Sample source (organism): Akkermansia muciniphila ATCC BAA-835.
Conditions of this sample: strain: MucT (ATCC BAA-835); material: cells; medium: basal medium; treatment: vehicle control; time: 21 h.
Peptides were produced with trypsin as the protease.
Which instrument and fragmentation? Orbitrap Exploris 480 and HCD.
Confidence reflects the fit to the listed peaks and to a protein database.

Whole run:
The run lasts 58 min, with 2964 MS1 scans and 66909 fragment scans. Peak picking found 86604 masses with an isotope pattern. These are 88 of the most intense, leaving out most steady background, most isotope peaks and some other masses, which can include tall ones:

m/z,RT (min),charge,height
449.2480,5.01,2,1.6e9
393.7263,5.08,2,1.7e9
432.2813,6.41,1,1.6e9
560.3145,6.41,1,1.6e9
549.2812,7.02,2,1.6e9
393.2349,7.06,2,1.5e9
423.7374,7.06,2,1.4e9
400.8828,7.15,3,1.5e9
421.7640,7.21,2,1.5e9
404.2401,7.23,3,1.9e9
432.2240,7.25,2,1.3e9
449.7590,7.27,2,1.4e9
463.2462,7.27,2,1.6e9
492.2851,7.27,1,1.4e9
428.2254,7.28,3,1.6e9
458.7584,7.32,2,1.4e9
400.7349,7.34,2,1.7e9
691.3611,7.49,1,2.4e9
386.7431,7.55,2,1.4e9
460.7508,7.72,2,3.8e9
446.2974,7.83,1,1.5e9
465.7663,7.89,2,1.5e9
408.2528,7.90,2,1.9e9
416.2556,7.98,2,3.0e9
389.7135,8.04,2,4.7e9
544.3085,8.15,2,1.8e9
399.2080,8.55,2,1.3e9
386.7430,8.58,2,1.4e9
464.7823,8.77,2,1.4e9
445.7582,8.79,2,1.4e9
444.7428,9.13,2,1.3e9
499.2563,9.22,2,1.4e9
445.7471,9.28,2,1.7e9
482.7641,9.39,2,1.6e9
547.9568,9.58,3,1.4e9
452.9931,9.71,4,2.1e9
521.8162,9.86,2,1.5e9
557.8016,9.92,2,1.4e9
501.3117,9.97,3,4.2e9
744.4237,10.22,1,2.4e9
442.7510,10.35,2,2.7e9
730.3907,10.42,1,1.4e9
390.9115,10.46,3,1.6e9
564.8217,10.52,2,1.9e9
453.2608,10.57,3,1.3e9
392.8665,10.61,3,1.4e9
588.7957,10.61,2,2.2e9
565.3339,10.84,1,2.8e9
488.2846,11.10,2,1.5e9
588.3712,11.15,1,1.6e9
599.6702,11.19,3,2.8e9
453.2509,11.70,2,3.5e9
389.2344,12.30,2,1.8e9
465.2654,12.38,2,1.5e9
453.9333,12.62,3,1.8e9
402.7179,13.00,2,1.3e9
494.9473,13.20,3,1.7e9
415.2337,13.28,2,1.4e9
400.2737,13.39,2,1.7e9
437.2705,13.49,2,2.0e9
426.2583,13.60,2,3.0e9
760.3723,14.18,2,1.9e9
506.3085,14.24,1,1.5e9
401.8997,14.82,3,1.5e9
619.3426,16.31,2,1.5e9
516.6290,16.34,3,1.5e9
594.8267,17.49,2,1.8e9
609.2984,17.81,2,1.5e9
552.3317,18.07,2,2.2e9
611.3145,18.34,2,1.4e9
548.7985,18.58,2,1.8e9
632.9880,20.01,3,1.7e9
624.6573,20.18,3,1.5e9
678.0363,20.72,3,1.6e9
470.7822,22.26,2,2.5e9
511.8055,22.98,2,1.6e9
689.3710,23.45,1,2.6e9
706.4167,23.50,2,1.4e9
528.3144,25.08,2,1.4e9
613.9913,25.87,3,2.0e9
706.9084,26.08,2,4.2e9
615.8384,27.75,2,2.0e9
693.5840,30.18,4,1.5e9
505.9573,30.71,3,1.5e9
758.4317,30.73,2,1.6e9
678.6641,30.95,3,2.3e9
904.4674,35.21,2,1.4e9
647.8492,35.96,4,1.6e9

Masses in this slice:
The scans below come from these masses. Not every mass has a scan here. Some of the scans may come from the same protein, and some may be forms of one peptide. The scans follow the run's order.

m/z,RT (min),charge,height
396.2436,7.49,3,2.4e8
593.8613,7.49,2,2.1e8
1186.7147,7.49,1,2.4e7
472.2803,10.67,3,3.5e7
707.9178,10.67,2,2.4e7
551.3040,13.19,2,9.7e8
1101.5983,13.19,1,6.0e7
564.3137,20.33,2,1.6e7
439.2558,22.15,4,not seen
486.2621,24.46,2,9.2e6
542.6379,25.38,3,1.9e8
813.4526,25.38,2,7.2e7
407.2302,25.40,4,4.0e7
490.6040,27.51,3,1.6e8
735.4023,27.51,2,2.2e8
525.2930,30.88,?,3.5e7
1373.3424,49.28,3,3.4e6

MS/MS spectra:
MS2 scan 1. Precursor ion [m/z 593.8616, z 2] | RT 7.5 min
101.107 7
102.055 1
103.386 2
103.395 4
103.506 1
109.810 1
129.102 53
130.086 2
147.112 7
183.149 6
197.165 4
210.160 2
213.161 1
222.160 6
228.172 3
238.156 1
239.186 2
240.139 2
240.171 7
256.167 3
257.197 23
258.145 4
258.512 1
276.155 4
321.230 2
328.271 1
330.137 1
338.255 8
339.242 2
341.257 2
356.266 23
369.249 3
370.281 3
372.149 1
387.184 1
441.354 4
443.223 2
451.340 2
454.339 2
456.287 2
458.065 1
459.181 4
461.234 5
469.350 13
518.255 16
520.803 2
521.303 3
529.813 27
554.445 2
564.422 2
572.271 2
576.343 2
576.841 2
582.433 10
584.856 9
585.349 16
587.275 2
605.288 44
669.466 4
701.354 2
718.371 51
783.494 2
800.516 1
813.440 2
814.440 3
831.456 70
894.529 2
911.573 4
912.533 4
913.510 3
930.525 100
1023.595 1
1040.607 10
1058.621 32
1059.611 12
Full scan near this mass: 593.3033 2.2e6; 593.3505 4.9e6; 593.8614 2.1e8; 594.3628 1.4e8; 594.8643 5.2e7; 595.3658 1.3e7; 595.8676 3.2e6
Peak annotations: y1 +K 147.112, y2 +E 276.155, y4 +GQ 461.234, y5 +G 518.255, y6 +S 605.288, y7 +L 718.371, y8 +I 831.456, y9 +V 930.525, y10 +K 1058.621, y10^2 529.813, b2 +KK 257.197, b3 +V 356.266, b4 +I 469.350, b5 +L 582.433, b6 +S 669.466, b9 +GGQ 911.573, b9^2 456.287, b10 +E 1040.607, b10^2 520.803, y1-H2O 129.102, y1-NH3 130.086, y2-H2O 258.145, y3-NH3 387.184, y4-H2O 443.223, y6-H2O 587.275, y8-H2O 813.440, y10-NH3^2 521.303, b2-H2O 239.186, b2-NH3 240.171, b3-H2O 338.255, b3-NH3 339.242, b4-H2O 451.340, b5-H2O 564.422, a1 101.107, a3 328.271, a4 441.354, prec-H2O^2 584.856, prec-NH3^2 585.349, VI internal 213.161, KV internal 228.172, KVI internal 341.257, GGQE internal 372.149, KVIL internal 454.339, immonium E 102.055
Assignment: KKVILSGGQEK
Confidence: 99%
From: Carboxyl transferase (Amuc_0201, B2UM96)

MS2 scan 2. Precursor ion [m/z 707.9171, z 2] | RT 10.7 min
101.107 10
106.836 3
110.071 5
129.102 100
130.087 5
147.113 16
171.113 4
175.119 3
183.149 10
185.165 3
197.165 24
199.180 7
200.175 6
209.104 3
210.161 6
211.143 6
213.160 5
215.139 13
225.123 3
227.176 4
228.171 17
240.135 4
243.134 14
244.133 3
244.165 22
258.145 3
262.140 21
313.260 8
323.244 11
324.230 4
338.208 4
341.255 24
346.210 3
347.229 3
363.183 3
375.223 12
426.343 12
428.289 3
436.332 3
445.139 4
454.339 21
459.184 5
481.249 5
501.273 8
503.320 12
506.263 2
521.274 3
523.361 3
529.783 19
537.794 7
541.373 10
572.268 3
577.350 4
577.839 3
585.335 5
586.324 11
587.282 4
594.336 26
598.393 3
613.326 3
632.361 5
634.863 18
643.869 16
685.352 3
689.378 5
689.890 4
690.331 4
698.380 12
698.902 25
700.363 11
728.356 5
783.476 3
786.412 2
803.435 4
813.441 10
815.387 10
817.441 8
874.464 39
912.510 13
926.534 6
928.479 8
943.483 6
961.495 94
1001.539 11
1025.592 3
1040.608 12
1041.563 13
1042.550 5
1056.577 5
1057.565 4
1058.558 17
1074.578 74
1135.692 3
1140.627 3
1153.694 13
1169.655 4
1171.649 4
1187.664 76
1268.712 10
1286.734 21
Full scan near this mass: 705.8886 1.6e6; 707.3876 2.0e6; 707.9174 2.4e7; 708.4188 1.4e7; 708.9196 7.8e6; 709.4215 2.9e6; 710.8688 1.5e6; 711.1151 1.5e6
Peak annotations: y1 +K 147.113, y2 +D 262.140, y3 +I 375.223, y4 +K 503.320, y5 +E 632.361, y7 +GQ 817.441, y8 +G 874.464, y9 +S 961.495, y9^2 481.249, y10 +L 1074.578, y10^2 537.794, y11 +I 1187.664, y11^2 594.336, y12 +V 1286.734, y12^2 643.869, b2 +KV 228.171, b3 +I 341.255, b4 +L 454.339, b5 +S 541.373, b6 +G 598.393, b8 +GQ 783.476, b9 +E 912.510, b10 +K 1040.608, b11 +I 1153.694, b11^2 577.350, b12 +D 1268.712, b12^2 634.863, y1-H2O 129.102, y1-NH3 130.087, y2-H2O 244.133, y9-H2O 943.483, y10-H2O 1056.577, y11-H2O 1169.655, y11-H2O^2 585.335, b2-H2O 210.161, b2-NH3 211.143, b3-H2O 323.244, b3-NH3 324.230, b4-H2O 436.332, b5-H2O 523.361, b11-H2O 1135.692, a1 101.107, a2 200.175, a3 313.260, a4 426.343, VI-CO internal 185.165, IL-CO internal 199.180, VI internal 213.160, IL internal 227.176, EK-H2O internal 240.135, EK internal 258.145
Assignment: KVILSGGQEKIDK
Confidence: 99%
From: Carboxyl transferase (Amuc_0201, B2UM96)
Looks chimeric with: ELLGPTNSQKAQK (2+), giving b2 243.134, y3 346.210, y7 803.435, y9 1001.539, y10 1058.558, y11 1171.649

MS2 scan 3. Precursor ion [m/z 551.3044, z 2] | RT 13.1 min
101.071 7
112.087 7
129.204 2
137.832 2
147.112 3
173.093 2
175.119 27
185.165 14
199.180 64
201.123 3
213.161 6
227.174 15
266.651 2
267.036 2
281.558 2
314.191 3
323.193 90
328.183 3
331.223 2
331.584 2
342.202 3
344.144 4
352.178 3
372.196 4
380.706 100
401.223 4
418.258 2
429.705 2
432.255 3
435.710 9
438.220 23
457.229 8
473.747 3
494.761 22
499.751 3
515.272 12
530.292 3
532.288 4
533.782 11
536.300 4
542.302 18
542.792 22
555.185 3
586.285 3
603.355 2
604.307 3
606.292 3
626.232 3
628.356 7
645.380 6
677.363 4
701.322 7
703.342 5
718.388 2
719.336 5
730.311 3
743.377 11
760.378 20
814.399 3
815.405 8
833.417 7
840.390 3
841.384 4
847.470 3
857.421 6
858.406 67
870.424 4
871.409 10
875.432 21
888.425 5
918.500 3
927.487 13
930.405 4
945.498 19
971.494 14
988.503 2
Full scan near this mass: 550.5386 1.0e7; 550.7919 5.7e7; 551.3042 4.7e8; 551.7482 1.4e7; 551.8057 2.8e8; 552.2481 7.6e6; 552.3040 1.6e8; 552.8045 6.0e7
Peak annotations: y1 +R 175.119, y2 +R 331.223, y4^2 +NS 266.651, y5 +L 645.380, y5^2 323.193, y6^2 +D 380.706, y7 +D 875.432, y7^2 438.220, y8^2 +I 494.761, b2 +LI 227.174, b3 +D 342.202, b4 +D 457.229, b8 927.487, y2-NH3 314.191, y3-NH3 401.223, y4-NH3 515.272, y5-NH3 628.356, y6-NH3 743.377, y6-NH3^2 372.196, y7-H2O 857.421, y7-NH3 858.406, y7-NH3^2 429.705, y8-NH3 971.494, a2 199.180, prec-H2O^2 542.302, prec-NH3^2 542.792, IDD internal 344.144, immonium R-NH3 112.087
Assignment: LIDDLNSRR
Confidence: 99%
From: Carboxyl transferase (Amuc_0201, B2UM96)

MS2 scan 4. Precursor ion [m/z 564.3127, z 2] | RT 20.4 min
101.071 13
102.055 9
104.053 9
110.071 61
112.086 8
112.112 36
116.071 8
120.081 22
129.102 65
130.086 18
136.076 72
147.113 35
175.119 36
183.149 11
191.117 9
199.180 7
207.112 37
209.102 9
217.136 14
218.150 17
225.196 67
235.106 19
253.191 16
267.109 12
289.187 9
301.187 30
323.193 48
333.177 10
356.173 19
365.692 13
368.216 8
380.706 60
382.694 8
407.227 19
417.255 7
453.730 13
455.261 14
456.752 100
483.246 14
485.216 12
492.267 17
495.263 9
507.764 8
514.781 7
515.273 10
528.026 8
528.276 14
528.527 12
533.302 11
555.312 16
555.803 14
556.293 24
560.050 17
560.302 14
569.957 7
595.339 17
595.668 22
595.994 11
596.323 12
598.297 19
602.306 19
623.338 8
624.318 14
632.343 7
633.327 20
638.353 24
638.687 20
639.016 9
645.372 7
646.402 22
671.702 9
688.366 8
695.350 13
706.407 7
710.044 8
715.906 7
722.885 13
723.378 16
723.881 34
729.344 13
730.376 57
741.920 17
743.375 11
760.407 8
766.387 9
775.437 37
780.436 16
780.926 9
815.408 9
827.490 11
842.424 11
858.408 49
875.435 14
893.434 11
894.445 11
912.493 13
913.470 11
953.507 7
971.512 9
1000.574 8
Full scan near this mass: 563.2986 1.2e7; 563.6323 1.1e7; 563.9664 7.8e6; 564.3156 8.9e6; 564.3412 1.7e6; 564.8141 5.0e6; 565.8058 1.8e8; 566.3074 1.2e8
Relative to scan 3, the neutral mass is about 26.02 Da heavier. The peaks in common include scan 3's y1, y5, y5^2, y6^2 and y7. Shifted by that mass: that scan's b2 to 253.191, b3 to 368.216, b4 to 483.246, b8 to 953.507.
Peak annotations: y1 +R 175.119, y5 645.372, y5^2 323.193, y6 +D 760.407, y6^2 380.706, y7 +D 875.435, b2 +(+26.02)-LI 253.191, b3 +D 368.216, b4 +D 483.246, b5 +L 596.323, b8 +NSR 953.507, y4-NH3 515.273, y6-NH3 743.375, y7-NH3 858.408, a1 112.112, a2 225.196, prec-H2O^2 555.312, prec-NH3^2 555.803, immonium R-NH3 112.086
Assignment: (+26.02)-LIDDLNSRR
Confidence: 65%
Could also be: none of these (35%)
From: Carboxyl transferase (Amuc_0201, B2UM96), if the peptide is right

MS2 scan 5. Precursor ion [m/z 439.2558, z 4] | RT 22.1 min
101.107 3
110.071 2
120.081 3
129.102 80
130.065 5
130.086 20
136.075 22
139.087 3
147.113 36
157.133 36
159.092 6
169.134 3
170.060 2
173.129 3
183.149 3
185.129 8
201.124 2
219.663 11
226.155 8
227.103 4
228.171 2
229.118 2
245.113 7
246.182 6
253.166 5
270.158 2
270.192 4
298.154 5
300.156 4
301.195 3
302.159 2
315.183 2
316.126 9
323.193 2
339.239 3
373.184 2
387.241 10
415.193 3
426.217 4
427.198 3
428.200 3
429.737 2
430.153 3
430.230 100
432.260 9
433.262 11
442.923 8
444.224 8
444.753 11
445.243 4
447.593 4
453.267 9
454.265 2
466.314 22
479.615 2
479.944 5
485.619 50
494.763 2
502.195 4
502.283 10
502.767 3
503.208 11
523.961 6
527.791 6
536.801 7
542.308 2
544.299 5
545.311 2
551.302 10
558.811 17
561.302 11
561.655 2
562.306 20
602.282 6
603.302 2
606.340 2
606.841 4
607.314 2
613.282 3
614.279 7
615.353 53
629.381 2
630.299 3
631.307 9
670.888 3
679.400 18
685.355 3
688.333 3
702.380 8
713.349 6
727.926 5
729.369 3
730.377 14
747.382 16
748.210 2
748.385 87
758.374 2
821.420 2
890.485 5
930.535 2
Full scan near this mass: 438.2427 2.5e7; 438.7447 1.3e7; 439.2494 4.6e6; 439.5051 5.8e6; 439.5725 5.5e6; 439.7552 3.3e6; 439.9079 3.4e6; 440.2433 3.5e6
Peak annotations: y1 +K 147.113, y6^2 387.241, y7^2 +D 444.753, y9^2 +ID 558.811, y10^2 +L 615.353, y11^2 +K 679.400, y11^3 453.267, y12^2 +P 727.926, y12^3 485.619, y13^3 +D 523.961, y14^3 +I 561.655, b2 +AI 185.129, b3 +D 300.156, y1-H2O 129.102, y1-NH3 130.086, y10-H2O^2 606.340, y10-NH3^2 606.841, y11-NH3^2 670.888, a2 157.133, PKL internal 339.239, IDPK internal 454.265, immonium K 101.107
Assignment: AIDPKLIDDLNSRRK
Confidence: 98%
From: Carboxyl transferase (Amuc_0201, B2UM96)

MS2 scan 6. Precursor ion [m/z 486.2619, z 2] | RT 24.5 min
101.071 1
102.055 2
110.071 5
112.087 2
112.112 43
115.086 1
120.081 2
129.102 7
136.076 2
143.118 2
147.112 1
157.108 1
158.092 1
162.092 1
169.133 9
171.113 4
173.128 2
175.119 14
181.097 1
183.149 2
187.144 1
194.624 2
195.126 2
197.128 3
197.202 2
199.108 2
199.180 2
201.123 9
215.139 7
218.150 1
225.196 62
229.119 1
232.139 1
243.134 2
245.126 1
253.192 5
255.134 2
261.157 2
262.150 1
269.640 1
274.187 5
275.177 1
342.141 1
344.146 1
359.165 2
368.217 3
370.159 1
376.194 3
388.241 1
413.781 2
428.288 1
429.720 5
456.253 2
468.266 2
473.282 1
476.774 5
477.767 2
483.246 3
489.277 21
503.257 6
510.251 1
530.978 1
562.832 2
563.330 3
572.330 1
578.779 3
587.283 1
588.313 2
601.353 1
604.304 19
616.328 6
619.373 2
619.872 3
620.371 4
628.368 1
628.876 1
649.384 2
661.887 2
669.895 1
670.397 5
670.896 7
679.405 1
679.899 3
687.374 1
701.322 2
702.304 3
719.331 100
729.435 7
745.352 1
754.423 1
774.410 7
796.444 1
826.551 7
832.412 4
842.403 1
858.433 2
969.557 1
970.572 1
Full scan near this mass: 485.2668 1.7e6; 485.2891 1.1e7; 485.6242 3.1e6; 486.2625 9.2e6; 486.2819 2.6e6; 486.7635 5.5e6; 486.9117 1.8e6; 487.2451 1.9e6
Peak annotations: y1 +R 175.119, y2 +S 262.150, y3 +N 376.194, y4 +L 489.277, y5 +D 604.304, y6 +D 719.331, y7 +I 832.412, b2 +(+26.02)-LI 253.192, b3 +D 368.217, b4 +D 483.246, y1-H2O 157.108, y1-NH3 158.092, y2-NH3 245.126, y3-NH3 359.165, y5-NH3 587.283, y6-H2O 701.322, y6-NH3 702.304, a1 112.112, a2 225.196, ID-CO internal 201.123, ID internal 229.119, IDD internal 344.146, immonium R-NH3 112.087
Assignment: (+26.02)-LIDDLNSR
Confidence: 75%
Could also be: none of these (25%)
From: Carboxyl transferase (Amuc_0201, B2UM96), if the peptide is right

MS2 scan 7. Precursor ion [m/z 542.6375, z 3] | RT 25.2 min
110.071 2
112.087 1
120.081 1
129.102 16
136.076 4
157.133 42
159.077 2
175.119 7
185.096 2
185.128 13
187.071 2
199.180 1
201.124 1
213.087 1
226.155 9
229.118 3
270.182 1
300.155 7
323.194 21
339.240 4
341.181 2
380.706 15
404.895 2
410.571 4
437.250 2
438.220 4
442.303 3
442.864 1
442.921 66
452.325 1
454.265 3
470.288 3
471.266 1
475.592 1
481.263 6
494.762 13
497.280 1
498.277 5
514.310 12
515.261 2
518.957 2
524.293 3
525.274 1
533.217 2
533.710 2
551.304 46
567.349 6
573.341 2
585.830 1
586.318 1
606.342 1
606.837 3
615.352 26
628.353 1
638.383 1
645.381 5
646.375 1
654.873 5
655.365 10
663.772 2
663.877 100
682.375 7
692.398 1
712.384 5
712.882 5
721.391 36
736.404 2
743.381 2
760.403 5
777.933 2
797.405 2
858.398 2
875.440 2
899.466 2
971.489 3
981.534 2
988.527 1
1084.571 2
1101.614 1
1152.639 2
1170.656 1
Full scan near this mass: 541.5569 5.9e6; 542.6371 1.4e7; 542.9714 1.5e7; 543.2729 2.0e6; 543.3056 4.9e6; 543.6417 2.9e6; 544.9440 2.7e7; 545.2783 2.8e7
Relative to scan 5, the neutral mass is about 128.10 Da lighter. The peaks in common include scan 5's b2 and b3. Shifted by that mass, divided by the ion's charge: scan 5's y6^2 to 323.194 (y5^2 here), y7^2 to 380.706 (y6^2 here), y9^2 to 494.762 (y8^2 here), y10^2 to 551.304 (y9^2 here), y11^2 to 615.352 (y10^2 here).
Peak annotations: y1 +R 175.119, y5 645.381, y5^2 323.194, y6 +D 760.403, y6^2 380.706, y7 +D 875.440, y7^2 438.220, y8^2 +I 494.762, y9^2 +L 551.304, y10^2 +K 615.352, y11^2 +P 663.877, y11^3 442.921, y12^2 +D 721.391, y12^3 481.263, y13^2 +I 777.933, y13^3 518.957, b2 +AI 185.128, b3 +D 300.155, b6 +PKL 638.383, y5-NH3 628.353, y6-NH3 743.381, y7-NH3 858.398, y8-NH3 971.489, y9-NH3 1084.571, y10-H2O^2 606.342, y10-NH3^2 606.837, y11-H2O^2 654.873, y11-NH3^2 655.365, y12-H2O^2 712.384, y12-NH3^2 712.882, a2 157.133, ID-CO internal 201.124, DP internal 213.087, PK internal 226.155, ID internal 229.118, PKL internal 339.240, DPK internal 341.181, PKLI internal 452.325, IDPK internal 454.265, LNSR internal 471.266, PKLID internal 567.349, PKLIDD internal 682.375, immonium R-NH3 112.087
Assignment: AIDPKLIDDLNSRR
Confidence: 99%
From: Carboxyl transferase (Amuc_0201, B2UM96)

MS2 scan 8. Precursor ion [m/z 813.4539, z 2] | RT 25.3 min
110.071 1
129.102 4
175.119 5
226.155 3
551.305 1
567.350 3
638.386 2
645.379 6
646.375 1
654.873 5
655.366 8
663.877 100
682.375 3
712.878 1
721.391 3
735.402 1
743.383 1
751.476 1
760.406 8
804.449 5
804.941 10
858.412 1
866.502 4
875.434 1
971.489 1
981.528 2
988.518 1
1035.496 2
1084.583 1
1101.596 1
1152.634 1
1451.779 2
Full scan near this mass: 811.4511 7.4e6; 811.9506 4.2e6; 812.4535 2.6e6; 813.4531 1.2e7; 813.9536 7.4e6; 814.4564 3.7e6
The same neutral mass as scan 7, in a different charge state and at about the same time. Recurring here: that scan's b6, y1, y5, y6, y7, y9^2, y11^2 and y12^2.
Peak annotations: y1 +R 175.119, y5 645.379, y6 +D 760.406, y7 +D 875.434, y8 +I 988.518, y9 +L 1101.596, y9^2 551.305, y11^2 +PK 663.877, y12^2 +D 721.391, b6 638.386, b7 +I 751.476, b8 +D 866.502, b9 +D 981.528, b13 1451.779, y6-NH3 743.383, y7-NH3 858.412, y8-NH3 971.489, y9-NH3 1084.583, y11-H2O^2 654.873, y11-NH3^2 655.366, y12-NH3^2 712.878, prec-H2O^2 804.449, prec-NH3^2 804.941, PK internal 226.155, PKLID internal 567.350, PKLIDD internal 682.375
Assignment: AIDPKLIDDLNSRR
Confidence: 99%
From: Carboxyl transferase (Amuc_0201, B2UM96)

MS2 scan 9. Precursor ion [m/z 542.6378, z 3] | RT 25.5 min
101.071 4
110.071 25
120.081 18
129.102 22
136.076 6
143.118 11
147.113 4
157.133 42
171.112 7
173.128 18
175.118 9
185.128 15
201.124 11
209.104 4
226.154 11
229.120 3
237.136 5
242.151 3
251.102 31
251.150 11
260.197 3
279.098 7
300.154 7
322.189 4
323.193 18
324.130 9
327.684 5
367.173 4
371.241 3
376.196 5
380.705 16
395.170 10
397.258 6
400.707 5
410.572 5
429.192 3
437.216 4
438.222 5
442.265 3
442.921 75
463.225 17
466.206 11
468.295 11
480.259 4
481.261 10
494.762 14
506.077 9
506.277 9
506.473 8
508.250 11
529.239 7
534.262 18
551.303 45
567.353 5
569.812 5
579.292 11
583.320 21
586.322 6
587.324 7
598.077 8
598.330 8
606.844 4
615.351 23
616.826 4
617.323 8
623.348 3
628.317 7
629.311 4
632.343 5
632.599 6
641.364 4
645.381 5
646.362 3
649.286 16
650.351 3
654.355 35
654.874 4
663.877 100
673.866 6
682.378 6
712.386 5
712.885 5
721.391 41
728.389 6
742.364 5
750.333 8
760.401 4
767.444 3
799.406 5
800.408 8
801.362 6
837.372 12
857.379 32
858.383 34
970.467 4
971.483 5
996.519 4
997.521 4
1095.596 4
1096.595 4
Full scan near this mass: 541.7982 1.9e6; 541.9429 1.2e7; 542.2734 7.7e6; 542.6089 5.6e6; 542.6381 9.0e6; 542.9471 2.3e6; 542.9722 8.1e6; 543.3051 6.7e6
Same precursor as scan 7 and at about the same time. Shared peaks include scan 7's y7^2, y8^2, y9^2, y10^2, y11^2, y11^3, y12^2 and y12^3.
Peak annotations: y1 +R 175.118, y5 645.381, y5^2 323.193, y6 +D 760.401, y6^2 380.705, y7^2 +D 438.222, y8^2 +I 494.762, y9^2 +L 551.303, y10^2 +K 615.351, y11^2 +P 663.877, y11^3 442.921, y12^2 +D 721.391, y12^3 481.261, b2 +AI 185.128, b3 +D 300.154, y8-NH3 971.483, y10-NH3^2 606.844, y11-H2O^2 654.874, y12-H2O^2 712.386, a2 157.133, PKLID internal 567.353, PKLIDD internal 682.378, y12-H2O^2 M+1 712.885
Assignment: AIDPKLIDDLNSRR
Confidence: 99%
From: Carboxyl transferase (Amuc_0201, B2UM96)

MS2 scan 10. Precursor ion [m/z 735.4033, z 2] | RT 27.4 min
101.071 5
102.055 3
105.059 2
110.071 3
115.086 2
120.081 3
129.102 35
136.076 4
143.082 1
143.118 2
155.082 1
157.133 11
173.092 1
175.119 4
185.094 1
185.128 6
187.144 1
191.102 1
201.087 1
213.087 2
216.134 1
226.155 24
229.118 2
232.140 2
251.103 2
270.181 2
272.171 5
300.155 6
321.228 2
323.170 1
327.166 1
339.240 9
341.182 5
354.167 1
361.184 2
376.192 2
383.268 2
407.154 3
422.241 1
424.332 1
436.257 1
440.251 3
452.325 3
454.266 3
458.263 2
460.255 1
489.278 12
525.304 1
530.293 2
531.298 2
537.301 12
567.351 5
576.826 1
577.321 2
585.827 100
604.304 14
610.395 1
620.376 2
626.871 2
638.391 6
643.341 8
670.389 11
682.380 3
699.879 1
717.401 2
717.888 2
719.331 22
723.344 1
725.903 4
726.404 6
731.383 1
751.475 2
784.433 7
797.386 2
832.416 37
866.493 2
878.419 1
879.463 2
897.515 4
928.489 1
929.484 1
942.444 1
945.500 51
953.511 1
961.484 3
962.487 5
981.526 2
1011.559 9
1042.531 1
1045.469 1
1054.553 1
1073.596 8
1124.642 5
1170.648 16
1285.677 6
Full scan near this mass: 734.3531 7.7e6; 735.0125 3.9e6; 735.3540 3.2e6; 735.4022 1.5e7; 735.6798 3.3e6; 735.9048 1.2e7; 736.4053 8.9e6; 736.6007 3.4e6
Relative to scan 7, this peptide measures about 156.10 Da lighter. The peaks in common include scan 7's b2, b3, b6 and y1. Moved by the same mass, divided by the ion's charge: that scan's y5 to 489.278 (y4 here), y6 to 604.304 (y5 here), y7 to 719.331 (y6 here), y10^2 to 537.301 (y9^2 here), y11^2 to 585.827 (y10^2 here).
Peak annotations: y1 +R 175.119, y3 +NS 376.192, y4 +L 489.278, y5 +D 604.304, y6 +D 719.331, y7 +I 832.416, y8 +L 945.500, y9 +K 1073.596, y9^2 537.301, y10 +P 1170.648, y10^2 585.827, y11 +D 1285.677, y11^2 643.341, y12^2 +I 699.879, b2 +AI 185.128, b3 +D 300.155, b5 +PK 525.304, b6 +L 638.391, b7 +I 751.475, b8 +D 866.493, b9 +D 981.526, y10-H2O^2 576.826, b6-H2O 620.376, a2 157.133, a6 610.395, DP-CO internal 185.094, DP internal 213.087, PK internal 226.155, ID internal 229.118, PKL internal 339.240, DPK internal 341.182, PKLI internal 452.325, IDPK internal 454.266, PKLID internal 567.351, PKLIDD internal 682.380
Assignment: AIDPKLIDDLNSR
Confidence: 99%
From: Carboxyl transferase (Amuc_0201, B2UM96)

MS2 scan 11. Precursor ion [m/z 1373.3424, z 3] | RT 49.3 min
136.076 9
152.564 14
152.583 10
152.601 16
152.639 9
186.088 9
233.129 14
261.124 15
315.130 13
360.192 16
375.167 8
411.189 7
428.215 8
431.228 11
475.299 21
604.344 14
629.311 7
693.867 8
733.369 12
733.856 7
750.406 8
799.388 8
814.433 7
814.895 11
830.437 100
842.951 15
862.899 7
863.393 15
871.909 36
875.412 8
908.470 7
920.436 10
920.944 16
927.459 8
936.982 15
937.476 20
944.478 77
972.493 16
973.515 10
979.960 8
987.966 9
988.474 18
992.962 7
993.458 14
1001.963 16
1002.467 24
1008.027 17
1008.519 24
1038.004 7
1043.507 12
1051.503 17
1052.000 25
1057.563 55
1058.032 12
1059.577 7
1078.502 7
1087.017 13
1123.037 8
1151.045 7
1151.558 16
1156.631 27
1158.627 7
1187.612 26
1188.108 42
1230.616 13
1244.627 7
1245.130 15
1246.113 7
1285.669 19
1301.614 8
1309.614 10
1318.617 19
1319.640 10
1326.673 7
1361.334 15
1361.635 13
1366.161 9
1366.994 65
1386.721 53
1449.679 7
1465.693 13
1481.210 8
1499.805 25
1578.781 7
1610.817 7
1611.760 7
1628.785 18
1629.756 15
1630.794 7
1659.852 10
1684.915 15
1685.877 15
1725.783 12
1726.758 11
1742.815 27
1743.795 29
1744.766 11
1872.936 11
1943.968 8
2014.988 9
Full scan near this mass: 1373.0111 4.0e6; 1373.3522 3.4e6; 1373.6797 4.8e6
Peak annotations: y4 475.299, y5 +E 604.344, y7 +PE 830.437, y8 +N 944.478, y9 +I 1057.563, y10 +V 1156.631, y11 +E 1285.669, y12 +T 1386.721, y12^2 693.867, y13 +I 1499.805, y13^2 750.406, y14^2 +Q 814.433, y15 +G 1684.915, y15^2 842.951, y16^2 +M 908.470, y17 +G 1872.936, y17^2 936.982, y18 +A 1943.968, y18^2 972.493, y19 +A 2014.988, y19^2 1008.027, y28^2 1578.781, b2 +QG 186.088, b3 +E 315.130, b4 +L 428.215, b7 +LEE 799.388, y8-NH3 927.459, y14-NH3 1610.817, b4-NH3 411.189, immonium Y 136.076, y17^2 M+1 937.476, y19^2 M+1 1008.519
Assignment: QGELLEEYRDAFYNP(+15.99)YVAAGMGQITEVINPEETRAK
Confidence: 70%
Could also be: QGELLEEYRDAFYNPYVAAGM(+15.99)GQITEVINPEETRAK (15%)
These differ only in where the modification sits.
From: a variant or close relative of Carboxyl transferase (Amuc_0201, B2UM96)

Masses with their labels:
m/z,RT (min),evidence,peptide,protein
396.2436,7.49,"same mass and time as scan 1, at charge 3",KKVILSGGQEK,Carboxyl transferase (B2UM96)
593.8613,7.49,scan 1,KKVILSGGQEK,Carboxyl transferase (B2UM96)
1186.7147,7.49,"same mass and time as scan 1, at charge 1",KKVILSGGQEK,Carboxyl transferase (B2UM96)
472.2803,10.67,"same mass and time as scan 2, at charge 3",KVILSGGQEKIDK,Carboxyl transferase (B2UM96)
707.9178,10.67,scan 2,KVILSGGQEKIDK,Carboxyl transferase (B2UM96)
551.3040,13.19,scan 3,LIDDLNSRR,Carboxyl transferase (B2UM96)
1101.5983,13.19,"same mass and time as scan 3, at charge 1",LIDDLNSRR,Carboxyl transferase (B2UM96)
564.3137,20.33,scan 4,(+26.02)-LIDDLNSRR (uncertain),"Carboxyl transferase (B2UM96), if the peptide is right"
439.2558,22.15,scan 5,AIDPKLIDDLNSRRK,Carboxyl transferase (B2UM96)
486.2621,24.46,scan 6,(+26.02)-LIDDLNSR (uncertain),"Carboxyl transferase (B2UM96), if the peptide is right"
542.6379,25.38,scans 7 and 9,AIDPKLIDDLNSRR,Carboxyl transferase (B2UM96)
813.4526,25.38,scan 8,AIDPKLIDDLNSRR,Carboxyl transferase (B2UM96)
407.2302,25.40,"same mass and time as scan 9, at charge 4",AIDPKLIDDLNSRR,Carboxyl transferase (B2UM96)
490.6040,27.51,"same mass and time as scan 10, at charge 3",AIDPKLIDDLNSR,Carboxyl transferase (B2UM96)
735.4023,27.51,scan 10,AIDPKLIDDLNSR,Carboxyl transferase (B2UM96)
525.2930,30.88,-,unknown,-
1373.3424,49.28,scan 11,QGELLEEYRDAFYNP(+15.99)YVAAGMGQITEVINPEETRAK (site uncertain),a variant or close relative of Carboxyl transferase (B2UM96)

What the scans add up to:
- Scans 1, 2, 3, 5, 7, 8, 9, 10 and 11: 7 peptides of Carboxyl transferase (Amuc_0201, B2UM96) or of its close relatives. Scans 4 and 6 may belong here too.